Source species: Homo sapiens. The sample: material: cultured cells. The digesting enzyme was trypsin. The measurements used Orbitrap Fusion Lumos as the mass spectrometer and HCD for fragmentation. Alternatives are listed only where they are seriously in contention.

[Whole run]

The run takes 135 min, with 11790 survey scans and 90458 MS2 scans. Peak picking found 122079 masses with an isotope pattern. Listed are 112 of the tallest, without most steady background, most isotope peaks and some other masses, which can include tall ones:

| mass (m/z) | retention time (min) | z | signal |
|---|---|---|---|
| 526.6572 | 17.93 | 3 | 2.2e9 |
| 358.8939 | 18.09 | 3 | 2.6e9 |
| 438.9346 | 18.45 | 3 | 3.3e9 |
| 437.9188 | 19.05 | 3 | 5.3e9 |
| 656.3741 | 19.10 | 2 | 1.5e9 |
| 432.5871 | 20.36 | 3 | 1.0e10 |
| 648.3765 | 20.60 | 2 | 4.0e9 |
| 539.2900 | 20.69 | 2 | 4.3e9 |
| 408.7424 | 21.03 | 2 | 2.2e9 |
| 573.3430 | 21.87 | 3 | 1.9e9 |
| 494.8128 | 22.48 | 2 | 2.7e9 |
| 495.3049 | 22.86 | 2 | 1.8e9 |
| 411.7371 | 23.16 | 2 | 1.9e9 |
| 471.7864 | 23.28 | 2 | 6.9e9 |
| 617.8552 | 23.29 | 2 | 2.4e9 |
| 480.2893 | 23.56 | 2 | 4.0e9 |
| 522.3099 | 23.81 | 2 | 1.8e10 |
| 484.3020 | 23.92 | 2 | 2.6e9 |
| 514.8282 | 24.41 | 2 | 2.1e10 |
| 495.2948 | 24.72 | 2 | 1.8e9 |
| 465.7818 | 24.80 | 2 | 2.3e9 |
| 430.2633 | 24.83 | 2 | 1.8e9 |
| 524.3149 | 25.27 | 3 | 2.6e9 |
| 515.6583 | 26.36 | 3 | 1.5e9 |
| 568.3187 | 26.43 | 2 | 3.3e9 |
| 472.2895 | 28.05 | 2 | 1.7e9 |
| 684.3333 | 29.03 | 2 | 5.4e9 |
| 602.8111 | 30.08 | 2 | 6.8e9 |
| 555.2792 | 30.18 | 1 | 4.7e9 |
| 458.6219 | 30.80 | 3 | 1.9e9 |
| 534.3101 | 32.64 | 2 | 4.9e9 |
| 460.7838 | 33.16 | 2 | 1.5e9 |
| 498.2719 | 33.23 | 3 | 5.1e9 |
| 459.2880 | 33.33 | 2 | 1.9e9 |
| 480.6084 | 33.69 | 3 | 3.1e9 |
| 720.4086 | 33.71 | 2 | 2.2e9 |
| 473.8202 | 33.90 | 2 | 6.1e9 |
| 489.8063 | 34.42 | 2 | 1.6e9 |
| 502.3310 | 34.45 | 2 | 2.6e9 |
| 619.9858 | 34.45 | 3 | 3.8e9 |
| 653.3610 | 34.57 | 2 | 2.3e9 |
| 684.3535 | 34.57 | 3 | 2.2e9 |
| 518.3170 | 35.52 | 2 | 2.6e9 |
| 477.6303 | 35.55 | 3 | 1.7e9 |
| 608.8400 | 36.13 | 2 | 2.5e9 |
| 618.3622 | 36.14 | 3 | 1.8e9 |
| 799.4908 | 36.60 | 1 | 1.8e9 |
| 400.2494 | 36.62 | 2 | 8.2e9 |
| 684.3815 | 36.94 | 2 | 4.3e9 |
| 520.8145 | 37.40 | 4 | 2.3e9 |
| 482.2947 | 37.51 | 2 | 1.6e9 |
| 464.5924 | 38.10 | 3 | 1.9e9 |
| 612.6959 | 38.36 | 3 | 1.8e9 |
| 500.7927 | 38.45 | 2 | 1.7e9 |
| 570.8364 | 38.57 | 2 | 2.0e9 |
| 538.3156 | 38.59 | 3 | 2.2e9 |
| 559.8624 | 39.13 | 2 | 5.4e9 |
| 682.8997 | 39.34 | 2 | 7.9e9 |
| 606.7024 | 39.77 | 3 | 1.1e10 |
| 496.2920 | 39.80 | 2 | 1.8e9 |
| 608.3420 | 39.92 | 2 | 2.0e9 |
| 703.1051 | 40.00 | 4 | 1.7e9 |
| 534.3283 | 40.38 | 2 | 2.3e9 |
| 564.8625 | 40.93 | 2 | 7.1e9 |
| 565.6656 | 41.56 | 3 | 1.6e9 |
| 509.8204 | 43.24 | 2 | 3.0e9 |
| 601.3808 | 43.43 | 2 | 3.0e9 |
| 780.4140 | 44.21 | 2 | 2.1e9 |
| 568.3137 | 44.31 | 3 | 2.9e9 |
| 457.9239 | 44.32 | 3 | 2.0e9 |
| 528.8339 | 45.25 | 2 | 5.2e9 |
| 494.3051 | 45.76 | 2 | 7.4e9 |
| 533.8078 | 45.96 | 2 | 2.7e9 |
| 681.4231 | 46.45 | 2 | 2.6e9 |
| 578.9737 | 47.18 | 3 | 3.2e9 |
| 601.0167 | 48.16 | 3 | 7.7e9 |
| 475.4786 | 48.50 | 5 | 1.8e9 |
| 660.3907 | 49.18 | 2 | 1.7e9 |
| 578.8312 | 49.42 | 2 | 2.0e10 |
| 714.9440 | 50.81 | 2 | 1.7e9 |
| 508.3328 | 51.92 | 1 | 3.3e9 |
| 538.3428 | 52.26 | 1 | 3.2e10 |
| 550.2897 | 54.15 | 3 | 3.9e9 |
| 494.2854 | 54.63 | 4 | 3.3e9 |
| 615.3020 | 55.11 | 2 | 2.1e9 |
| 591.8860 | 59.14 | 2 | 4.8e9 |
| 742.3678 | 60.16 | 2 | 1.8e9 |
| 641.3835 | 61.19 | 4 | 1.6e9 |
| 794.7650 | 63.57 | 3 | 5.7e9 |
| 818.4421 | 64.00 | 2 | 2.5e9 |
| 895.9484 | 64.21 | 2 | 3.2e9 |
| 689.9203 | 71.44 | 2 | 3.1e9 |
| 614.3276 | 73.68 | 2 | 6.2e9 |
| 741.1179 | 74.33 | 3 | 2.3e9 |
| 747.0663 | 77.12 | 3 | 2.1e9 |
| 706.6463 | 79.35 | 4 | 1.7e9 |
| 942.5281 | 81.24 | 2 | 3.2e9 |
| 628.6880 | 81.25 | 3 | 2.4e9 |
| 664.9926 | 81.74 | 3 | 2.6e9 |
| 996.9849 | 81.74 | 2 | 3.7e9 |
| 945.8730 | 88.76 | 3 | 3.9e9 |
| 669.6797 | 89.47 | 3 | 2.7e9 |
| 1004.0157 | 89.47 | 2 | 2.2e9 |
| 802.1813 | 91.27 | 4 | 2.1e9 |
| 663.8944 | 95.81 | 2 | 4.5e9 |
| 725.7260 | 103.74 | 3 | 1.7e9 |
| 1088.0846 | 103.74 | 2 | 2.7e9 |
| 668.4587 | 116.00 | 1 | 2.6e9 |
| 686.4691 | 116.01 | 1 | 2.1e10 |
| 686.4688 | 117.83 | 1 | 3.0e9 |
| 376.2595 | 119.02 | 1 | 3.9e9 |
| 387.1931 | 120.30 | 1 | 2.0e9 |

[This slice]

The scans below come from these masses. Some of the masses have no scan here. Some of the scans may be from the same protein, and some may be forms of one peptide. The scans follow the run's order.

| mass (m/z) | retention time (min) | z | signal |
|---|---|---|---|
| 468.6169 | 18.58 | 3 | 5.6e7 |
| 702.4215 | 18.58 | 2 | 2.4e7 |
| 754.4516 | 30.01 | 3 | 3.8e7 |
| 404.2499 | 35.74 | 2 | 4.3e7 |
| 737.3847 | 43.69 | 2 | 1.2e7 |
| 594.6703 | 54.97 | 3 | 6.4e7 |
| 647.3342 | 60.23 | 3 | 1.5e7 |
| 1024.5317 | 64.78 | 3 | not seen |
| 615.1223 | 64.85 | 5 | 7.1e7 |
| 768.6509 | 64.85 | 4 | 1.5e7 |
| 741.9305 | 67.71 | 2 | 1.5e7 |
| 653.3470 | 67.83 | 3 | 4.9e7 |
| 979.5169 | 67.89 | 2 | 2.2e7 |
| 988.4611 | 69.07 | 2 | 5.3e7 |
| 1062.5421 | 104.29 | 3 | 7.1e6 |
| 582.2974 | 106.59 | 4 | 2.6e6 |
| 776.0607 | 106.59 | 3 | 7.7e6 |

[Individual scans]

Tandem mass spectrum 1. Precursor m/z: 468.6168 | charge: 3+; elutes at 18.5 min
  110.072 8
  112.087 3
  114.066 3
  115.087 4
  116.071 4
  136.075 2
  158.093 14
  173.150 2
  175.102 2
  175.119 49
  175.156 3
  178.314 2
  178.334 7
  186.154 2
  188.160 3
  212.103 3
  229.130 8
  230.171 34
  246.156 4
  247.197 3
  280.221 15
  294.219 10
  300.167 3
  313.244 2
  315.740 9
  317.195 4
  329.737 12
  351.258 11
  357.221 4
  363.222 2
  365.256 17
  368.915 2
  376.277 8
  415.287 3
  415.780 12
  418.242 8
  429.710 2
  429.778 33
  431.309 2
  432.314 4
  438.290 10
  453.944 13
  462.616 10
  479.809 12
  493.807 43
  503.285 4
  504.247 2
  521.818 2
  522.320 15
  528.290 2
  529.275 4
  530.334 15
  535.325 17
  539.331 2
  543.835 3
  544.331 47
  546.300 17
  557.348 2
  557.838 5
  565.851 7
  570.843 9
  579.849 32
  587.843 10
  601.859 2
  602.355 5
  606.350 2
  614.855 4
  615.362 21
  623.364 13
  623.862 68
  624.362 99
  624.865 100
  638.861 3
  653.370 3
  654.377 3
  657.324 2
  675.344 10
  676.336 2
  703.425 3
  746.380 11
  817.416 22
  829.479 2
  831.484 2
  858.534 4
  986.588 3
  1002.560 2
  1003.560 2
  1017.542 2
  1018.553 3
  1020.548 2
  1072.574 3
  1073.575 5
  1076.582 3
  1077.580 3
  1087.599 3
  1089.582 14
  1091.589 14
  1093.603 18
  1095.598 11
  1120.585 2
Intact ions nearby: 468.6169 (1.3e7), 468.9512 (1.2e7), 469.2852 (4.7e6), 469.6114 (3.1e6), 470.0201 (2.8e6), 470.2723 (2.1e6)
Fragment assignments:
112.09 Imm-R-NH3
158.09 y1-NH3+
175.12 y1+
229.13 y2-NH3+
230.17 intact tag
246.16 y2+
294.22 b1++
300.17 y3-NH3+
317.20 y3+
329.74 b2++
365.26 b3++
418.24 y4+
429.78 b4++
462.62 p-H2O+++
493.81 b5++
528.29 y5-H2O+
529.28 y5-NH3+
535.33 b6-H2O++
544.33 b6++
546.30 y5+
570.84 b7-H2O++
579.85 b7++
615.36 b8++
675.34 y6+
746.38 y7+
817.42 y8+
Sequences that fit: {"[TMT6plex]-K[TMT6plex]AAEQTAAR": "99%"}

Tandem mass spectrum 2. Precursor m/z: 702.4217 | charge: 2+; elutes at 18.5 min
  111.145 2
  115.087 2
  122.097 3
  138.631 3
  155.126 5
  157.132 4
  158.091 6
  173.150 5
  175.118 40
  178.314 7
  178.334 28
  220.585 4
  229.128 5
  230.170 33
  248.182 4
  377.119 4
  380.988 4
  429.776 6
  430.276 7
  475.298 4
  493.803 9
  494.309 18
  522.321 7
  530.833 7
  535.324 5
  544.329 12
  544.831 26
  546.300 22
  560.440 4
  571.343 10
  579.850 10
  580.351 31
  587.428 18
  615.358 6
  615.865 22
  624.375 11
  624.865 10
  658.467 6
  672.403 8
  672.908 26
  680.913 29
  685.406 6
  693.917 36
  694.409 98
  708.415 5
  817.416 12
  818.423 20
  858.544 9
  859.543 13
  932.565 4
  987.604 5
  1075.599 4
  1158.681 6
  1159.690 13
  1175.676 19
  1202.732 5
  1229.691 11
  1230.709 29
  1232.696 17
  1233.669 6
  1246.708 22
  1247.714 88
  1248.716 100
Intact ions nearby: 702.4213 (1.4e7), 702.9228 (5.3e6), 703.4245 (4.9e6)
The same neutral mass as scan 1, at another charge and at about the same time. The peaks in common include scan 1's b4++, b5++, b6++, b7++, b8++, y1+, y5+ and y8+.
Fragment assignments:
158.09 y1-NH3+
175.12 y1+
229.13 y2-NH3+
230.17 intact tag
429.78 b4++
493.80 b5++
535.32 b6-H2O++
544.33 b6++
546.30 y5+
579.85 b7++
587.43 b1+
615.36 b8++
658.47 b2+
693.92 p-NH3++
817.42 y8+
858.54 b4+
1158.68 b7+
Sequences that fit: {"[TMT6plex]-K[TMT6plex]AAEQTAAR": "99%"}

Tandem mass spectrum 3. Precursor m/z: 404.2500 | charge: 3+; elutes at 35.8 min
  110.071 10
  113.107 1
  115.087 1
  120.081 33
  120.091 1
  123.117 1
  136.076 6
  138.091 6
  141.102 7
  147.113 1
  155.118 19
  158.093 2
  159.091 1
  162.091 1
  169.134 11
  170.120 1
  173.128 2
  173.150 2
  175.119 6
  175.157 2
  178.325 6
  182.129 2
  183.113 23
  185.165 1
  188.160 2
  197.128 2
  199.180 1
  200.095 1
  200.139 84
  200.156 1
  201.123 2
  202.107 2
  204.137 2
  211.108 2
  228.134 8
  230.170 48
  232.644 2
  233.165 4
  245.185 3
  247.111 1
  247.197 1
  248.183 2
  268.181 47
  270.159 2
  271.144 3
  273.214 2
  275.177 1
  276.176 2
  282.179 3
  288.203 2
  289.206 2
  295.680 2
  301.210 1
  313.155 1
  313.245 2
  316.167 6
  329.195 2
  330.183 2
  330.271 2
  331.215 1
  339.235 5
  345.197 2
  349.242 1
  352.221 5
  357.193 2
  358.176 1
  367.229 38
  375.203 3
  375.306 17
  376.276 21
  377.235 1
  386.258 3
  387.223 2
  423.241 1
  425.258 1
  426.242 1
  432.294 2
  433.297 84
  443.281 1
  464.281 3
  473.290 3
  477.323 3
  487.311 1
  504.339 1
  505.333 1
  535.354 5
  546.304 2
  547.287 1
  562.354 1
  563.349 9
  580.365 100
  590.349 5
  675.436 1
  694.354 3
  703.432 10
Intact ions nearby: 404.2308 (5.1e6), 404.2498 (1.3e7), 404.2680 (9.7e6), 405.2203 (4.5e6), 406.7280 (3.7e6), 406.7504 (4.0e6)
Fragment assignments: none
Sequences that fit: unidentified

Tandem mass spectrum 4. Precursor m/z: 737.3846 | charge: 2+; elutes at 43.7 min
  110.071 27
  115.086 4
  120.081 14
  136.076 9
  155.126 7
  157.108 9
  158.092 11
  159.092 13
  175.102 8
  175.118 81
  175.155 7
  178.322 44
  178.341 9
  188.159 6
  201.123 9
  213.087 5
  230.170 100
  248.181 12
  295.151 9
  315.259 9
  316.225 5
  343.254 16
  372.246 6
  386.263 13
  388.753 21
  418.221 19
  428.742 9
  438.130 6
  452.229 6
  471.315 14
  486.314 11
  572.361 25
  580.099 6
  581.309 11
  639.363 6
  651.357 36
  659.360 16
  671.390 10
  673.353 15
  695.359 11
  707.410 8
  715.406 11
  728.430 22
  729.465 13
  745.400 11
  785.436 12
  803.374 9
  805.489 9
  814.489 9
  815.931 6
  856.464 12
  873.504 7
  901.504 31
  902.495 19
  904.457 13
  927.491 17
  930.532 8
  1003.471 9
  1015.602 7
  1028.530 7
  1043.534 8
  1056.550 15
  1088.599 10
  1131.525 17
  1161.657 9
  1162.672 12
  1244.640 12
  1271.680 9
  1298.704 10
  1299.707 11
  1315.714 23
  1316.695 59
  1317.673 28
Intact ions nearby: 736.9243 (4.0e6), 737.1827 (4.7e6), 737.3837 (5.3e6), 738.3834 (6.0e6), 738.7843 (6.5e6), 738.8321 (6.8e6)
Fragment assignments:
157.11 y1-H2O+
158.09 y1-NH3+
159.09 Imm-W
175.12 y1+
230.17 intact tag
315.26 a1+
343.25 b1+
418.22 y3+
471.32 b2+
671.39 b4+
785.44 b5+
803.37 y7+
856.46 b6+
927.49 b7+
1003.47 y9+
1056.55 b8+
1131.53 y10+
Sequences that fit: {"[TMT6plex]-LQAENAAEWGR": "99%"}

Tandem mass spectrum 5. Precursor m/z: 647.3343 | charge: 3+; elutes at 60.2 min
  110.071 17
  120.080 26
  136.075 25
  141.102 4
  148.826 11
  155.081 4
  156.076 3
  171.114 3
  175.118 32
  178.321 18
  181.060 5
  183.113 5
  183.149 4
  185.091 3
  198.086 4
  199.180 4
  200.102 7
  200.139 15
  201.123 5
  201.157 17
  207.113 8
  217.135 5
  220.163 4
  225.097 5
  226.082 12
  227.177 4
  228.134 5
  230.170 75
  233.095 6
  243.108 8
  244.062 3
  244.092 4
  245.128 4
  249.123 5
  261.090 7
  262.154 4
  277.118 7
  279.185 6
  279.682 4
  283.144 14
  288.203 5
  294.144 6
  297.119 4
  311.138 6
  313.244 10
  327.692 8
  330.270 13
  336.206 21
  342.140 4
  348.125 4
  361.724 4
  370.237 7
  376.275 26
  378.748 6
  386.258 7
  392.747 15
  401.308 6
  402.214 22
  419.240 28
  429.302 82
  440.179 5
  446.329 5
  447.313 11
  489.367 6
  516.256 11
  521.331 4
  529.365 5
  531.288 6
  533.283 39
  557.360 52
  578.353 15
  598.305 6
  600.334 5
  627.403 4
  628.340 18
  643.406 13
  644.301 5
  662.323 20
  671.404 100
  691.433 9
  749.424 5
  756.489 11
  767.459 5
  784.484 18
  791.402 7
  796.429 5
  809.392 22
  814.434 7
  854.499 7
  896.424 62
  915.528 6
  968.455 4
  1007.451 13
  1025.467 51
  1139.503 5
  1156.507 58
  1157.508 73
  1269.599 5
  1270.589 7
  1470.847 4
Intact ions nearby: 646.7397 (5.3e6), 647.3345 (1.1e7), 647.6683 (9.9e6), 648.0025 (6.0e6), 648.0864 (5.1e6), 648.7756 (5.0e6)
Fragment assignments:
120.08 Imm-F
175.12 y1+
200.10 int(AQ)
200.14 int(NI-CO)
217.14 int(PF-CO)
226.08 int(EN-H2O)
228.13 int(NI)
230.17 intact tag
233.10 int(ME-CO)
243.11 int(QN)
244.09 int(EN)
245.13 int(PF)
249.12 int(FE-CO)
261.09 int(ME)
277.12 int(FE)
279.19 b3++
327.69 b4-NH3++
330.27 a1+
336.21 b4++
348.13 int(MES)
392.75 b5++
401.31 a2+
402.21 y3-NH3+
419.24 y3+
429.30 b2+
516.26 y4-NH3+
529.37 a3+
533.28 y4+
557.36 b3+
643.41 a4+
662.32 y5+
671.40 b4+
756.49 a5+
767.46 b5-NH3+
784.48 b5+
809.39 y6+
896.42 y7+
915.53 b6+
1007.45 y8-H2O+
1025.47 y8+
1156.51 y9+
1157.51 y9+ isotope
1269.60 y10+
Sequences that fit: {"K[TMT6plex]AQNIMESFENPFR": "99%"}

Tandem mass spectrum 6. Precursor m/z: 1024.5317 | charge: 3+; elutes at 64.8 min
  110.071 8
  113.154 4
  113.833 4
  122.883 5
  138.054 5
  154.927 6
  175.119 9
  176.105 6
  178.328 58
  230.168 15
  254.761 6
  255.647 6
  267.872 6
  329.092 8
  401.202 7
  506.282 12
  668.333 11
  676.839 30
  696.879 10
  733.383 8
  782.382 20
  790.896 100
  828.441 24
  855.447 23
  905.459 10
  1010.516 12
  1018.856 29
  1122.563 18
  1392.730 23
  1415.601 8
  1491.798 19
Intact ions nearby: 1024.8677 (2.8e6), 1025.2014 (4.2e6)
Fragment assignments:
110.07 Imm-H
175.12 y1+
230.17 intact tag
506.28 b6++
668.33 b9-NH3++
676.84 b9++
696.88 y12++
733.38 b10++
782.38 b11-NH3++
790.90 b11++
828.44 y6+
855.45 b5+
1018.86 p-NH3+++
1122.56 b18++
1392.73 y12+
1491.80 y13+
Sequences that fit: {"[TMT6plex]-ERPQDRPEDLDVPPALADFIHQQR": "90%"}

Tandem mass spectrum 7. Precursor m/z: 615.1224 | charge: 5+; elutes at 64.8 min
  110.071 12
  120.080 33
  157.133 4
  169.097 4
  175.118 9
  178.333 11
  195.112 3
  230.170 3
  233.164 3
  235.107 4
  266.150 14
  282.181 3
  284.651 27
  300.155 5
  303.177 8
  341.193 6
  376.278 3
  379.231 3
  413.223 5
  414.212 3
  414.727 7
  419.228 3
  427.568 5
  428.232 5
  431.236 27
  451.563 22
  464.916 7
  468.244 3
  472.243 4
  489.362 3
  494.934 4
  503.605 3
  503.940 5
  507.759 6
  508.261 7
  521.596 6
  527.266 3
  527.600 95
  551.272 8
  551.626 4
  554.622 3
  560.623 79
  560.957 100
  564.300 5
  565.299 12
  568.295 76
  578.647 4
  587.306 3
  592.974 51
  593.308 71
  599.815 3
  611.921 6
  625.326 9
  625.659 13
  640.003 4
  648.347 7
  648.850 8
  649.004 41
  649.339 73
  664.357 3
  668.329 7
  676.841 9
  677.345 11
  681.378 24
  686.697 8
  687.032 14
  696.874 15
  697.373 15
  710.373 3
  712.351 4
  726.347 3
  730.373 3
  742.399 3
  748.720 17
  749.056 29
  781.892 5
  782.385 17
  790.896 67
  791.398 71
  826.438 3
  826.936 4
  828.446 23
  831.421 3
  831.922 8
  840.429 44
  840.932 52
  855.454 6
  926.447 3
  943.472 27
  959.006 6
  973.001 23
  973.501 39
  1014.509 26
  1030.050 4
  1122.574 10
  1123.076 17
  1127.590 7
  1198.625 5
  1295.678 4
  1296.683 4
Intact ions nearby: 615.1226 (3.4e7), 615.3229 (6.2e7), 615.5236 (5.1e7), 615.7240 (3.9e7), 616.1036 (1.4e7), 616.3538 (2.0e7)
Same neutral mass as scan 6, at another charge and at about the same time. Recurring here: that scan's b5+, b9++, b11++, b18++, y1+, y6+ and y12++.
Fragment assignments:
110.07 Imm-H
120.08 Imm-F
169.10 int(PA)
175.12 y1+
195.11 int(PP)
230.17 intact tag
266.15 int(PPA)
282.18 int(PAL)
284.65 y4++
300.16 int(LAD)
303.18 y2+
341.19 y5++
379.23 int(PPAL)
413.22 b8+++
414.21 y3-NH3+
414.73 y6++
419.23 b5-H2O++
428.23 b5++
431.24 y3+
451.56 b9+++
464.92 y12+++
468.24 int(PALAD)
472.24 y7++
507.76 y8++
508.26 y8++ isotope
527.60 b11+++
551.27 y4-NH3+
560.62 b12+++
560.96 b12+++ isotope
564.30 y9++
565.30 int(PPALAD)
568.30 y4+
592.97 b13+++
593.31 b13+++ isotope
599.82 y10++
625.33 b14+++
625.66 b14+++ isotope
648.35 y11++
648.85 y11++ isotope
649.00 b15+++
649.34 b15+++ isotope
664.36 y5-NH3+
668.33 b9-NH3++
676.84 b9++
677.35 b9++ isotope
681.38 y5+
686.70 b16+++
687.03 b16+++ isotope
696.87 y12++
697.37 y12++ isotope
710.37 b17+++
748.72 b18+++
749.06 b18+++ isotope
781.89 b11-H2O++
782.39 b11-NH3++
790.90 b11++
791.40 b11++ isotope
828.45 y6+
831.42 b12-H2O++
831.92 b12-NH3++
840.43 b12++
840.93 b12++ isotope
855.45 b5+
926.45 y7-NH3+
943.47 y7+
973.00 b15++
973.50 b15++ isotope
1014.51 y8+
1122.57 b18++
1123.08 b18++ isotope
1127.59 y9+
1198.63 y10+
1295.68 y11+
1296.68 y11+ isotope
Sequences that fit: {"[TMT6plex]-ERPQDRPEDLDVPPALADFIHQQR": "99%"}

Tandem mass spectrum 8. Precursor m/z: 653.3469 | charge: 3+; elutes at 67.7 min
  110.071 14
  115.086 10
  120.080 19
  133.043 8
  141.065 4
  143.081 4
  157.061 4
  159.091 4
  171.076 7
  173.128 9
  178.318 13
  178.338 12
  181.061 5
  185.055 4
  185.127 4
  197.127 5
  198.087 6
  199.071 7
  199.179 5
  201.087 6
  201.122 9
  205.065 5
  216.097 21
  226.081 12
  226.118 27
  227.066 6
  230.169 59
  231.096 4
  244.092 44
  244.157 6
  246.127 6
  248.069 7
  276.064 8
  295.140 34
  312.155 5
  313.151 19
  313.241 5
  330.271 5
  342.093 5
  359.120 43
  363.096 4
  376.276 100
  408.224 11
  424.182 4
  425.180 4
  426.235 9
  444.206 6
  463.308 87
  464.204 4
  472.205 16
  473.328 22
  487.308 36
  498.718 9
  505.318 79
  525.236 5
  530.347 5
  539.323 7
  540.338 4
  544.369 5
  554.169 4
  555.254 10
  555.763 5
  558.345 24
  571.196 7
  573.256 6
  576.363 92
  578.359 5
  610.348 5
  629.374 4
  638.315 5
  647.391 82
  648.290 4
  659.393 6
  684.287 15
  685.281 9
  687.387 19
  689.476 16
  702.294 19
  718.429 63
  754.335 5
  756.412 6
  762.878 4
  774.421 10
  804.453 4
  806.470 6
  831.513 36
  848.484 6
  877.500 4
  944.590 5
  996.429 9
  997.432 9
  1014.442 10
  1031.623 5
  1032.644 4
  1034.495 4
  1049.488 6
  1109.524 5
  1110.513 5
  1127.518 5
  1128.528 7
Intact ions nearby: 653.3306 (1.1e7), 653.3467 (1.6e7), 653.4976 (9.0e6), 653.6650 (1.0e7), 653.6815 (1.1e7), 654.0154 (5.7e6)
Fragment assignments:
115.09 int(AA-CO)
143.08 int(AA)
173.13 int(SI-CO)
185.13 int(LA)
201.09 int(AE)
201.12 int(SI)
216.10 a2+
226.08 b2-H2O+
226.12 int(PQ)
227.07 b2-NH3+
230.17 intact tag
231.10 int(TE)
244.09 b2+
244.16 y2-H2O++
295.14 int(PQS-H2O)
313.15 int(PQS)
342.09 b3-NH3+
359.12 b3+
376.28 y1+
426.24 int(PQSI)
444.21 a4+
472.21 b4+
487.31 y2-H2O+
505.32 y2+
558.35 y3-H2O+
573.26 b5+
647.39 y4+
684.29 b6-H2O+
702.29 b6+
718.43 y5+
831.51 y6+
944.59 y7+
996.43 b9-H2O+
997.43 b9-H2O+ isotope
1014.44 b9+
1031.62 y8+
1127.52 b10+
Sequences that fit: {"NEDITEPQSILAAAEK[TMT6plex]": "99%"}

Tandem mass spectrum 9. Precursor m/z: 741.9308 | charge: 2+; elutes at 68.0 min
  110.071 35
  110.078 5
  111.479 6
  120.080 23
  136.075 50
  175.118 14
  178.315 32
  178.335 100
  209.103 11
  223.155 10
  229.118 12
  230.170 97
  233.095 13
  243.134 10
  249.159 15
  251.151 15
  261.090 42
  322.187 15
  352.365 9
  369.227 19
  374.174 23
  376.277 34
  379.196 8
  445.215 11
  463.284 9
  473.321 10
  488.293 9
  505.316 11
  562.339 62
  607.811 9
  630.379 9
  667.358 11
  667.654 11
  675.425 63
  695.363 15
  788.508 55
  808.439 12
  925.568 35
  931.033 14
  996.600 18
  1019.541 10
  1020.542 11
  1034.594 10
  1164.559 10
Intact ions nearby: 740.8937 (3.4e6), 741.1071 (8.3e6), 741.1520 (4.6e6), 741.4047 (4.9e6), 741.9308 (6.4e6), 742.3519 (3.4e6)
Fragment assignments:
110.07 Imm-H
209.10 int(AH)
223.16 int(HL-CO)
230.17 intact tag
233.10 a2+
243.13 int(EL)
251.15 int(HL)
261.09 b2+
322.19 int(LAH)
374.17 b3+
376.28 y1+
463.28 y6++
488.29 y2-NH3+
505.32 y2+
562.34 y3+
667.36 a6+
675.43 y4+
695.36 b6+
788.51 y5+
808.44 b7+
925.57 y6+
996.60 y7+
Sequences that fit: {"MELLAHLLGEK[TMT6plex]": "99%"}

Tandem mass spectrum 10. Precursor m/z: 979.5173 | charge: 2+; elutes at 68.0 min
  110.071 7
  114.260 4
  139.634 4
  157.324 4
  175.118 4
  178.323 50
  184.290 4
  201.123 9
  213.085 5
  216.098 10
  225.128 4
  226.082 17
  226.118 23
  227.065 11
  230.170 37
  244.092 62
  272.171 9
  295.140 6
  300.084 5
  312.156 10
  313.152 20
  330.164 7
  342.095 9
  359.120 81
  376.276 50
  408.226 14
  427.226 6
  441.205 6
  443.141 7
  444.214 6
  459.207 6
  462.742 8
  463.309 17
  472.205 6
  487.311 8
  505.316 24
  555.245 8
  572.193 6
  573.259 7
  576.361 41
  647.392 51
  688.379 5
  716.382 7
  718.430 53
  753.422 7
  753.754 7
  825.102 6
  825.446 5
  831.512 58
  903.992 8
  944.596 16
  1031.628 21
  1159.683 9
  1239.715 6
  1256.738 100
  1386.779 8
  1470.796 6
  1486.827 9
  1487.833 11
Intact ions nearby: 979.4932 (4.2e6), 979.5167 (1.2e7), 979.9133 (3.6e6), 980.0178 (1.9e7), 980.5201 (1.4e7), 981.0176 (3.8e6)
Same neutral mass as scan 8, in a different charge state and at about the same time. The peaks in common include scan 8's b4+, y1+, y2+, y4+, y5+, y6+, y7+ and y8+.
Fragment assignments:
201.12 int(SI)
216.10 a2+
226.08 b2-H2O+
226.12 int(PQ)
227.07 b2-NH3+
230.17 intact tag
244.09 b2+
295.14 int(PQS-H2O)
312.16 int(DIT-H2O)
313.15 int(PQS)
330.16 int(DIT)
342.10 b3-NH3+
359.12 b3+
376.28 y1+
459.21 int(EDIT)
472.21 b4+
487.31 y2-H2O+
505.32 y2+
555.25 b5-H2O+
576.36 y3+
647.39 y4+
718.43 y5+
831.51 y6+
944.60 y7+
1031.63 y8+
1159.68 y9+
1239.72 y10-NH3+
1256.74 y10+
1486.83 y12+
1487.83 y12+ isotope
Sequences that fit: {"NEDITEPQSILAAAEK[TMT6plex]": "99%"}

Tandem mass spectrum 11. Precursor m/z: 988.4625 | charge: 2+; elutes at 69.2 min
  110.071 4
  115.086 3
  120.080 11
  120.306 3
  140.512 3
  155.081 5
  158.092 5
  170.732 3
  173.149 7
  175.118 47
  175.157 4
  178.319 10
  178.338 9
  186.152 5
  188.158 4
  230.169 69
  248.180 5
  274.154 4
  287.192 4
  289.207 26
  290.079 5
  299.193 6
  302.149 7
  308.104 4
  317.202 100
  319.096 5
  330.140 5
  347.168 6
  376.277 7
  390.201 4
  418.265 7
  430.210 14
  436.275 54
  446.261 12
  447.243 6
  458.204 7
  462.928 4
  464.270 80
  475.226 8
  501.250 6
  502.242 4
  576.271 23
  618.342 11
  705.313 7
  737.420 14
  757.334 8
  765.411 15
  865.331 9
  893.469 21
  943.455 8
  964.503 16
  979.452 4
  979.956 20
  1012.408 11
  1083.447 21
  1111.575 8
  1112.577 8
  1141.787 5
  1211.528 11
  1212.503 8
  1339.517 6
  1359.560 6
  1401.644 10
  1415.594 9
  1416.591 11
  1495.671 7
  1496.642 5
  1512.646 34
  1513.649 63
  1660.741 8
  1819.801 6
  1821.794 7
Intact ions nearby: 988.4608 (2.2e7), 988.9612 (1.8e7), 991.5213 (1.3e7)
Fragment assignments:
120.08 Imm-F
155.08 int(PG)
158.09 y1-NH3+
175.12 y1+
230.17 intact tag
289.21 a1+
290.08 int(C[Carbamidomethyl]E)
302.15 int(FPG)
308.10 int(FC[Carbamidomethyl])
317.20 b1+
330.14 y3-NH3+
347.17 y3+
436.28 a2+
446.26 b2-H2O+
464.27 b2+
475.23 y4+
576.27 y5+
618.34 b4+
705.31 y6+
737.42 a5+
765.41 b5+
893.47 b6+
964.50 b7+
979.45 p-H2O++
1012.41 y8+
1083.45 y9+
1111.58 b8+
1112.58 b8+ isotope
1415.59 y12+
1416.59 y12+ isotope
1512.65 y13+
Sequences that fit: {"[TMT6plex]-SFPGFQAFC[Carbamidomethyl]ETQGDR": "99%"}

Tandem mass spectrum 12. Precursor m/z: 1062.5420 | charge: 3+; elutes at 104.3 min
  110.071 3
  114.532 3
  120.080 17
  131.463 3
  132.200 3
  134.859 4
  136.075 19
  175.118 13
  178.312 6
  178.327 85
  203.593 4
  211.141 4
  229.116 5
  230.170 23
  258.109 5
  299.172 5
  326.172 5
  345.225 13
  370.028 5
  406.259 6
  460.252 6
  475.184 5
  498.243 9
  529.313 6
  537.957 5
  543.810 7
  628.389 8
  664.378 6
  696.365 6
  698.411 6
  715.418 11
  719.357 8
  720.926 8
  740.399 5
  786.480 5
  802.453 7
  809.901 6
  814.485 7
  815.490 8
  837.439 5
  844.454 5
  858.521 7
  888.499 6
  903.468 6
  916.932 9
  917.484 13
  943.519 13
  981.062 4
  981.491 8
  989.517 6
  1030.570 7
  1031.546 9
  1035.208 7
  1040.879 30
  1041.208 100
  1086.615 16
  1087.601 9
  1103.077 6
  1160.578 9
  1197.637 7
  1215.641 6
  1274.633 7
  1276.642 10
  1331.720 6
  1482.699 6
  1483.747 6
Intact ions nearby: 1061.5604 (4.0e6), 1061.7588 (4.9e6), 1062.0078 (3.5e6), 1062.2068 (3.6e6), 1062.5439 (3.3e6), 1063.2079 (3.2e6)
Fragment assignments:
120.08 Imm-F
175.12 y1+
230.17 intact tag
345.23 y3+
460.25 y4+
543.81 y8++
664.38 y10++
696.37 b4+
720.93 y11++
981.49 b7+
1040.88 p-CH4SO+++
1041.21 p-CH4SO+++ isotope
1086.62 y8+
1197.64 y9-NH3+
1276.64 b10-CH4SO+
Sequences that fit: {"[TMT6plex]-M[Oxidation]FTAGIDLMDMASDILQPK[TMT6plex]GDDVAR with an M+1 precursor": "90%"}

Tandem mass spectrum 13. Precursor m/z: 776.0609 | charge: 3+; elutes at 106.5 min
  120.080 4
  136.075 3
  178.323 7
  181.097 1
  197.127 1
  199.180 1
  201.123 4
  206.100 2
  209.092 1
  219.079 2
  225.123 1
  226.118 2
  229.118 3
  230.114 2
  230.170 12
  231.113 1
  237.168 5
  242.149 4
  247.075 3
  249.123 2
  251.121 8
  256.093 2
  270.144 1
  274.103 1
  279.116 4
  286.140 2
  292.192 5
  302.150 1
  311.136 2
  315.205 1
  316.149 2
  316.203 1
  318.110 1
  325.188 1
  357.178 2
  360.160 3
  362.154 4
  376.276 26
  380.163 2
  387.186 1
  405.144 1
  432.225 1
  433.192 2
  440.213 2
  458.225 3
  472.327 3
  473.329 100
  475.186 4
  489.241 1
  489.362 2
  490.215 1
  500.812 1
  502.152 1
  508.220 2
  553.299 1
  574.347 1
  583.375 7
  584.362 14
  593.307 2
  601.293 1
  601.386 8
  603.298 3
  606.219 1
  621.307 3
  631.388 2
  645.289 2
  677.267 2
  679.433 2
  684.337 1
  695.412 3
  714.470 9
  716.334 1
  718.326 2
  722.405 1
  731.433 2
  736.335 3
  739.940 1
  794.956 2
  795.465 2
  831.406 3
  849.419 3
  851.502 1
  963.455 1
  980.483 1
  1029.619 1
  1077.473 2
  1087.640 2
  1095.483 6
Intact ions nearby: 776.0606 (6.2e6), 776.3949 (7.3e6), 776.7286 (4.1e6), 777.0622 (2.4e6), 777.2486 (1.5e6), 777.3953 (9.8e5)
Fragment assignments:
120.08 Imm-F
201.12 int(ID-CO)
219.08 int(MD-CO)
226.12 int(QP)
229.12 int(ID)
230.11 int(TAG)
230.17 intact tag
231.11 int(FT-H2O)
237.17 y2++
242.15 int(LQ)
247.08 int(MD)
249.12 int(FT)
251.12 a2+
256.09 int(ASD-H2O)
274.10 int(ASD)
279.12 b2+
286.14 int(GID)
316.15 int(SDI)
318.11 int(DMA)
357.18 int(AGID)
360.16 int(DLM)
362.15 b3-H2O+
376.28 y1+
380.16 b3+
387.19 int(ASDI)
405.14 int(DMAS)
433.19 b4-H2O+
473.33 y2+
475.19 int(DLMD)
490.22 b5-H2O+
508.22 b5+
583.38 y3-H2O+
584.36 y3-NH3+
593.31 a6+
601.39 y3+
603.30 b6-H2O+
621.31 b6+
714.47 y4+
718.33 b7-H2O+
736.34 b7+
831.41 b8-H2O+
849.42 b8+
1029.62 y7+
1077.47 b10-H2O+
1095.48 b10+
Sequences that fit: {"MFTAGIDLMDMASDILQPK[TMT6plex]": "99%"}

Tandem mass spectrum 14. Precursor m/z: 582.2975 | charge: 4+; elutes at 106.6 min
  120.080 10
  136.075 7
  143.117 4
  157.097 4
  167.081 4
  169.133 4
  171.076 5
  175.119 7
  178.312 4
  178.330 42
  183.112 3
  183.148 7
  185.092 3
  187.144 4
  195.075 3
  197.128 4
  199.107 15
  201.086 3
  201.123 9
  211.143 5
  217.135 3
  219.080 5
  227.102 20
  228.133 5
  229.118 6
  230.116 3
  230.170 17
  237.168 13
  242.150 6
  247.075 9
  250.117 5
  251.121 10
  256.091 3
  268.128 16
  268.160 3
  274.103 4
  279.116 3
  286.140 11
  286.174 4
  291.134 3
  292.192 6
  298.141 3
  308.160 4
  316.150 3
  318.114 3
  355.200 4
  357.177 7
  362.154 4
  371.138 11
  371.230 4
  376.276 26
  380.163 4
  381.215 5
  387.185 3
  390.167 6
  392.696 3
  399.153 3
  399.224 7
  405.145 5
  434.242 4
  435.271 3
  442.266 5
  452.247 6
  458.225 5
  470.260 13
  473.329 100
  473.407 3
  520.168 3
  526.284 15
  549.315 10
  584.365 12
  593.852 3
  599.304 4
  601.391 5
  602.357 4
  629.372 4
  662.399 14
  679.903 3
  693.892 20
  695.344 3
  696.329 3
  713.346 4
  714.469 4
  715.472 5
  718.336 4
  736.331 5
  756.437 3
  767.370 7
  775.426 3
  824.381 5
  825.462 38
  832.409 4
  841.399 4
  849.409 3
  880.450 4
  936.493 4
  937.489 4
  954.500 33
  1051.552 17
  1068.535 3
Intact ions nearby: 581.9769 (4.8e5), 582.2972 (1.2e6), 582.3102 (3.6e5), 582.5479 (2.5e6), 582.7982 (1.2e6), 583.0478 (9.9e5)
The same neutral mass as scan 13, in a different charge state and at about the same time. Shared peaks include that scan's b3+, b7+, b8+, y1+, y2+, y2++, y3+ and y4+.
Fragment assignments:
120.08 Imm-F
230.17 intact tag
237.17 y2++
242.15 int(AGI)
251.12 a2+
256.09 int(ASD-H2O)
274.10 int(ASD)
279.12 b2+
286.14 int(GID)
298.14 int(SDI-H2O)
316.15 int(SDI)
318.11 int(DMA)
357.18 int(AGID)
362.15 b3-H2O+
376.28 y1+
380.16 b3+
387.19 int(ASDI)
399.22 int(GIDL)
405.15 int(DMAS)
470.26 int(DILQ)
473.33 y2+
584.37 y3-NH3+
601.39 y3+
714.47 y4+
736.33 b7+
849.41 b8+
Sequences that fit: {"MFTAGIDLMDMASDILQPK[TMT6plex]": "90%"}

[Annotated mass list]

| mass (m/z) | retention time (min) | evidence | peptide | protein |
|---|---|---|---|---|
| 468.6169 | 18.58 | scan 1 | [TMT6plex]-K[TMT6plex]AAEQTAAR | EXOSC10 |
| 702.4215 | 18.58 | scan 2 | [TMT6plex]-K[TMT6plex]AAEQTAAR | EXOSC10 |
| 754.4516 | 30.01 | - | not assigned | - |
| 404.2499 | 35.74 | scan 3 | not assigned | - |
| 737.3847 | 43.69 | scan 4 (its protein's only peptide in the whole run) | [TMT6plex]-LQAENAAEWGR | CCDC102A (rests on one peptide) |
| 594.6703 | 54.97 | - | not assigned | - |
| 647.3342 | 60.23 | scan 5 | K[TMT6plex]AQNIMESFENPFR | EXOSC10 |
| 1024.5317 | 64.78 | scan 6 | [TMT6plex]-ERPQDRPEDLDVPPALADFIHQQR | EXOSC10 |
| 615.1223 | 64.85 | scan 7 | [TMT6plex]-ERPQDRPEDLDVPPALADFIHQQR | EXOSC10 |
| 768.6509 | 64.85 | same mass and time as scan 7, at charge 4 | [TMT6plex]-ERPQDRPEDLDVPPALADFIHQQR | EXOSC10 |
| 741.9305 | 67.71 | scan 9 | MELLAHLLGEK[TMT6plex] | GSTK1 |
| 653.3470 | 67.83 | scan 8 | NEDITEPQSILAAAEK[TMT6plex] | GSTK1 |
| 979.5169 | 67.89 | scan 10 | NEDITEPQSILAAAEK[TMT6plex] | GSTK1 |
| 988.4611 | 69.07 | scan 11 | [TMT6plex]-SFPGFQAFC[Carbamidomethyl]ETQGDR | EXOSC10 |
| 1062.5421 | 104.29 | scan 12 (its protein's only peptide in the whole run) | [TMT6plex]-M[Oxidation]FTAGIDLMDMASDILQPK[TMT6plex]GDDVAR with an M+1 precursor | ECH1 (rests on one peptide) |
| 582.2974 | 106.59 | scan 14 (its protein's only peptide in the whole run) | MFTAGIDLMDMASDILQPK[TMT6plex] | ECH1 (rests on one peptide) |
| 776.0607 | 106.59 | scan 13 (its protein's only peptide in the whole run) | MFTAGIDLMDMASDILQPK[TMT6plex] | ECH1 (rests on one peptide) |

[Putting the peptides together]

- Scans 1, 2, 5, 6, 7 and 11: 4 peptides of Exosome complex component 10 (EXOSC10, Q01780). These scans cover residues 65-79, 222-245, 680-693 and 742-750 of its 885 residues.
- Scans 8, 9 and 10: 2 peptides of Glutathione S-transferase kappa 1 (GSTK1, Q9Y2Q3). These scans cover residues 129-144 and 203-213 of its 226 residues.
- Scans 12, 13 and 14: 2 peptides of Delta(3,5)-Delta(2,4)-dienoyl-CoA isomerase, mitochondrial (ECH1, Q13011). These scans cover residues 113-137 of its 328 residues.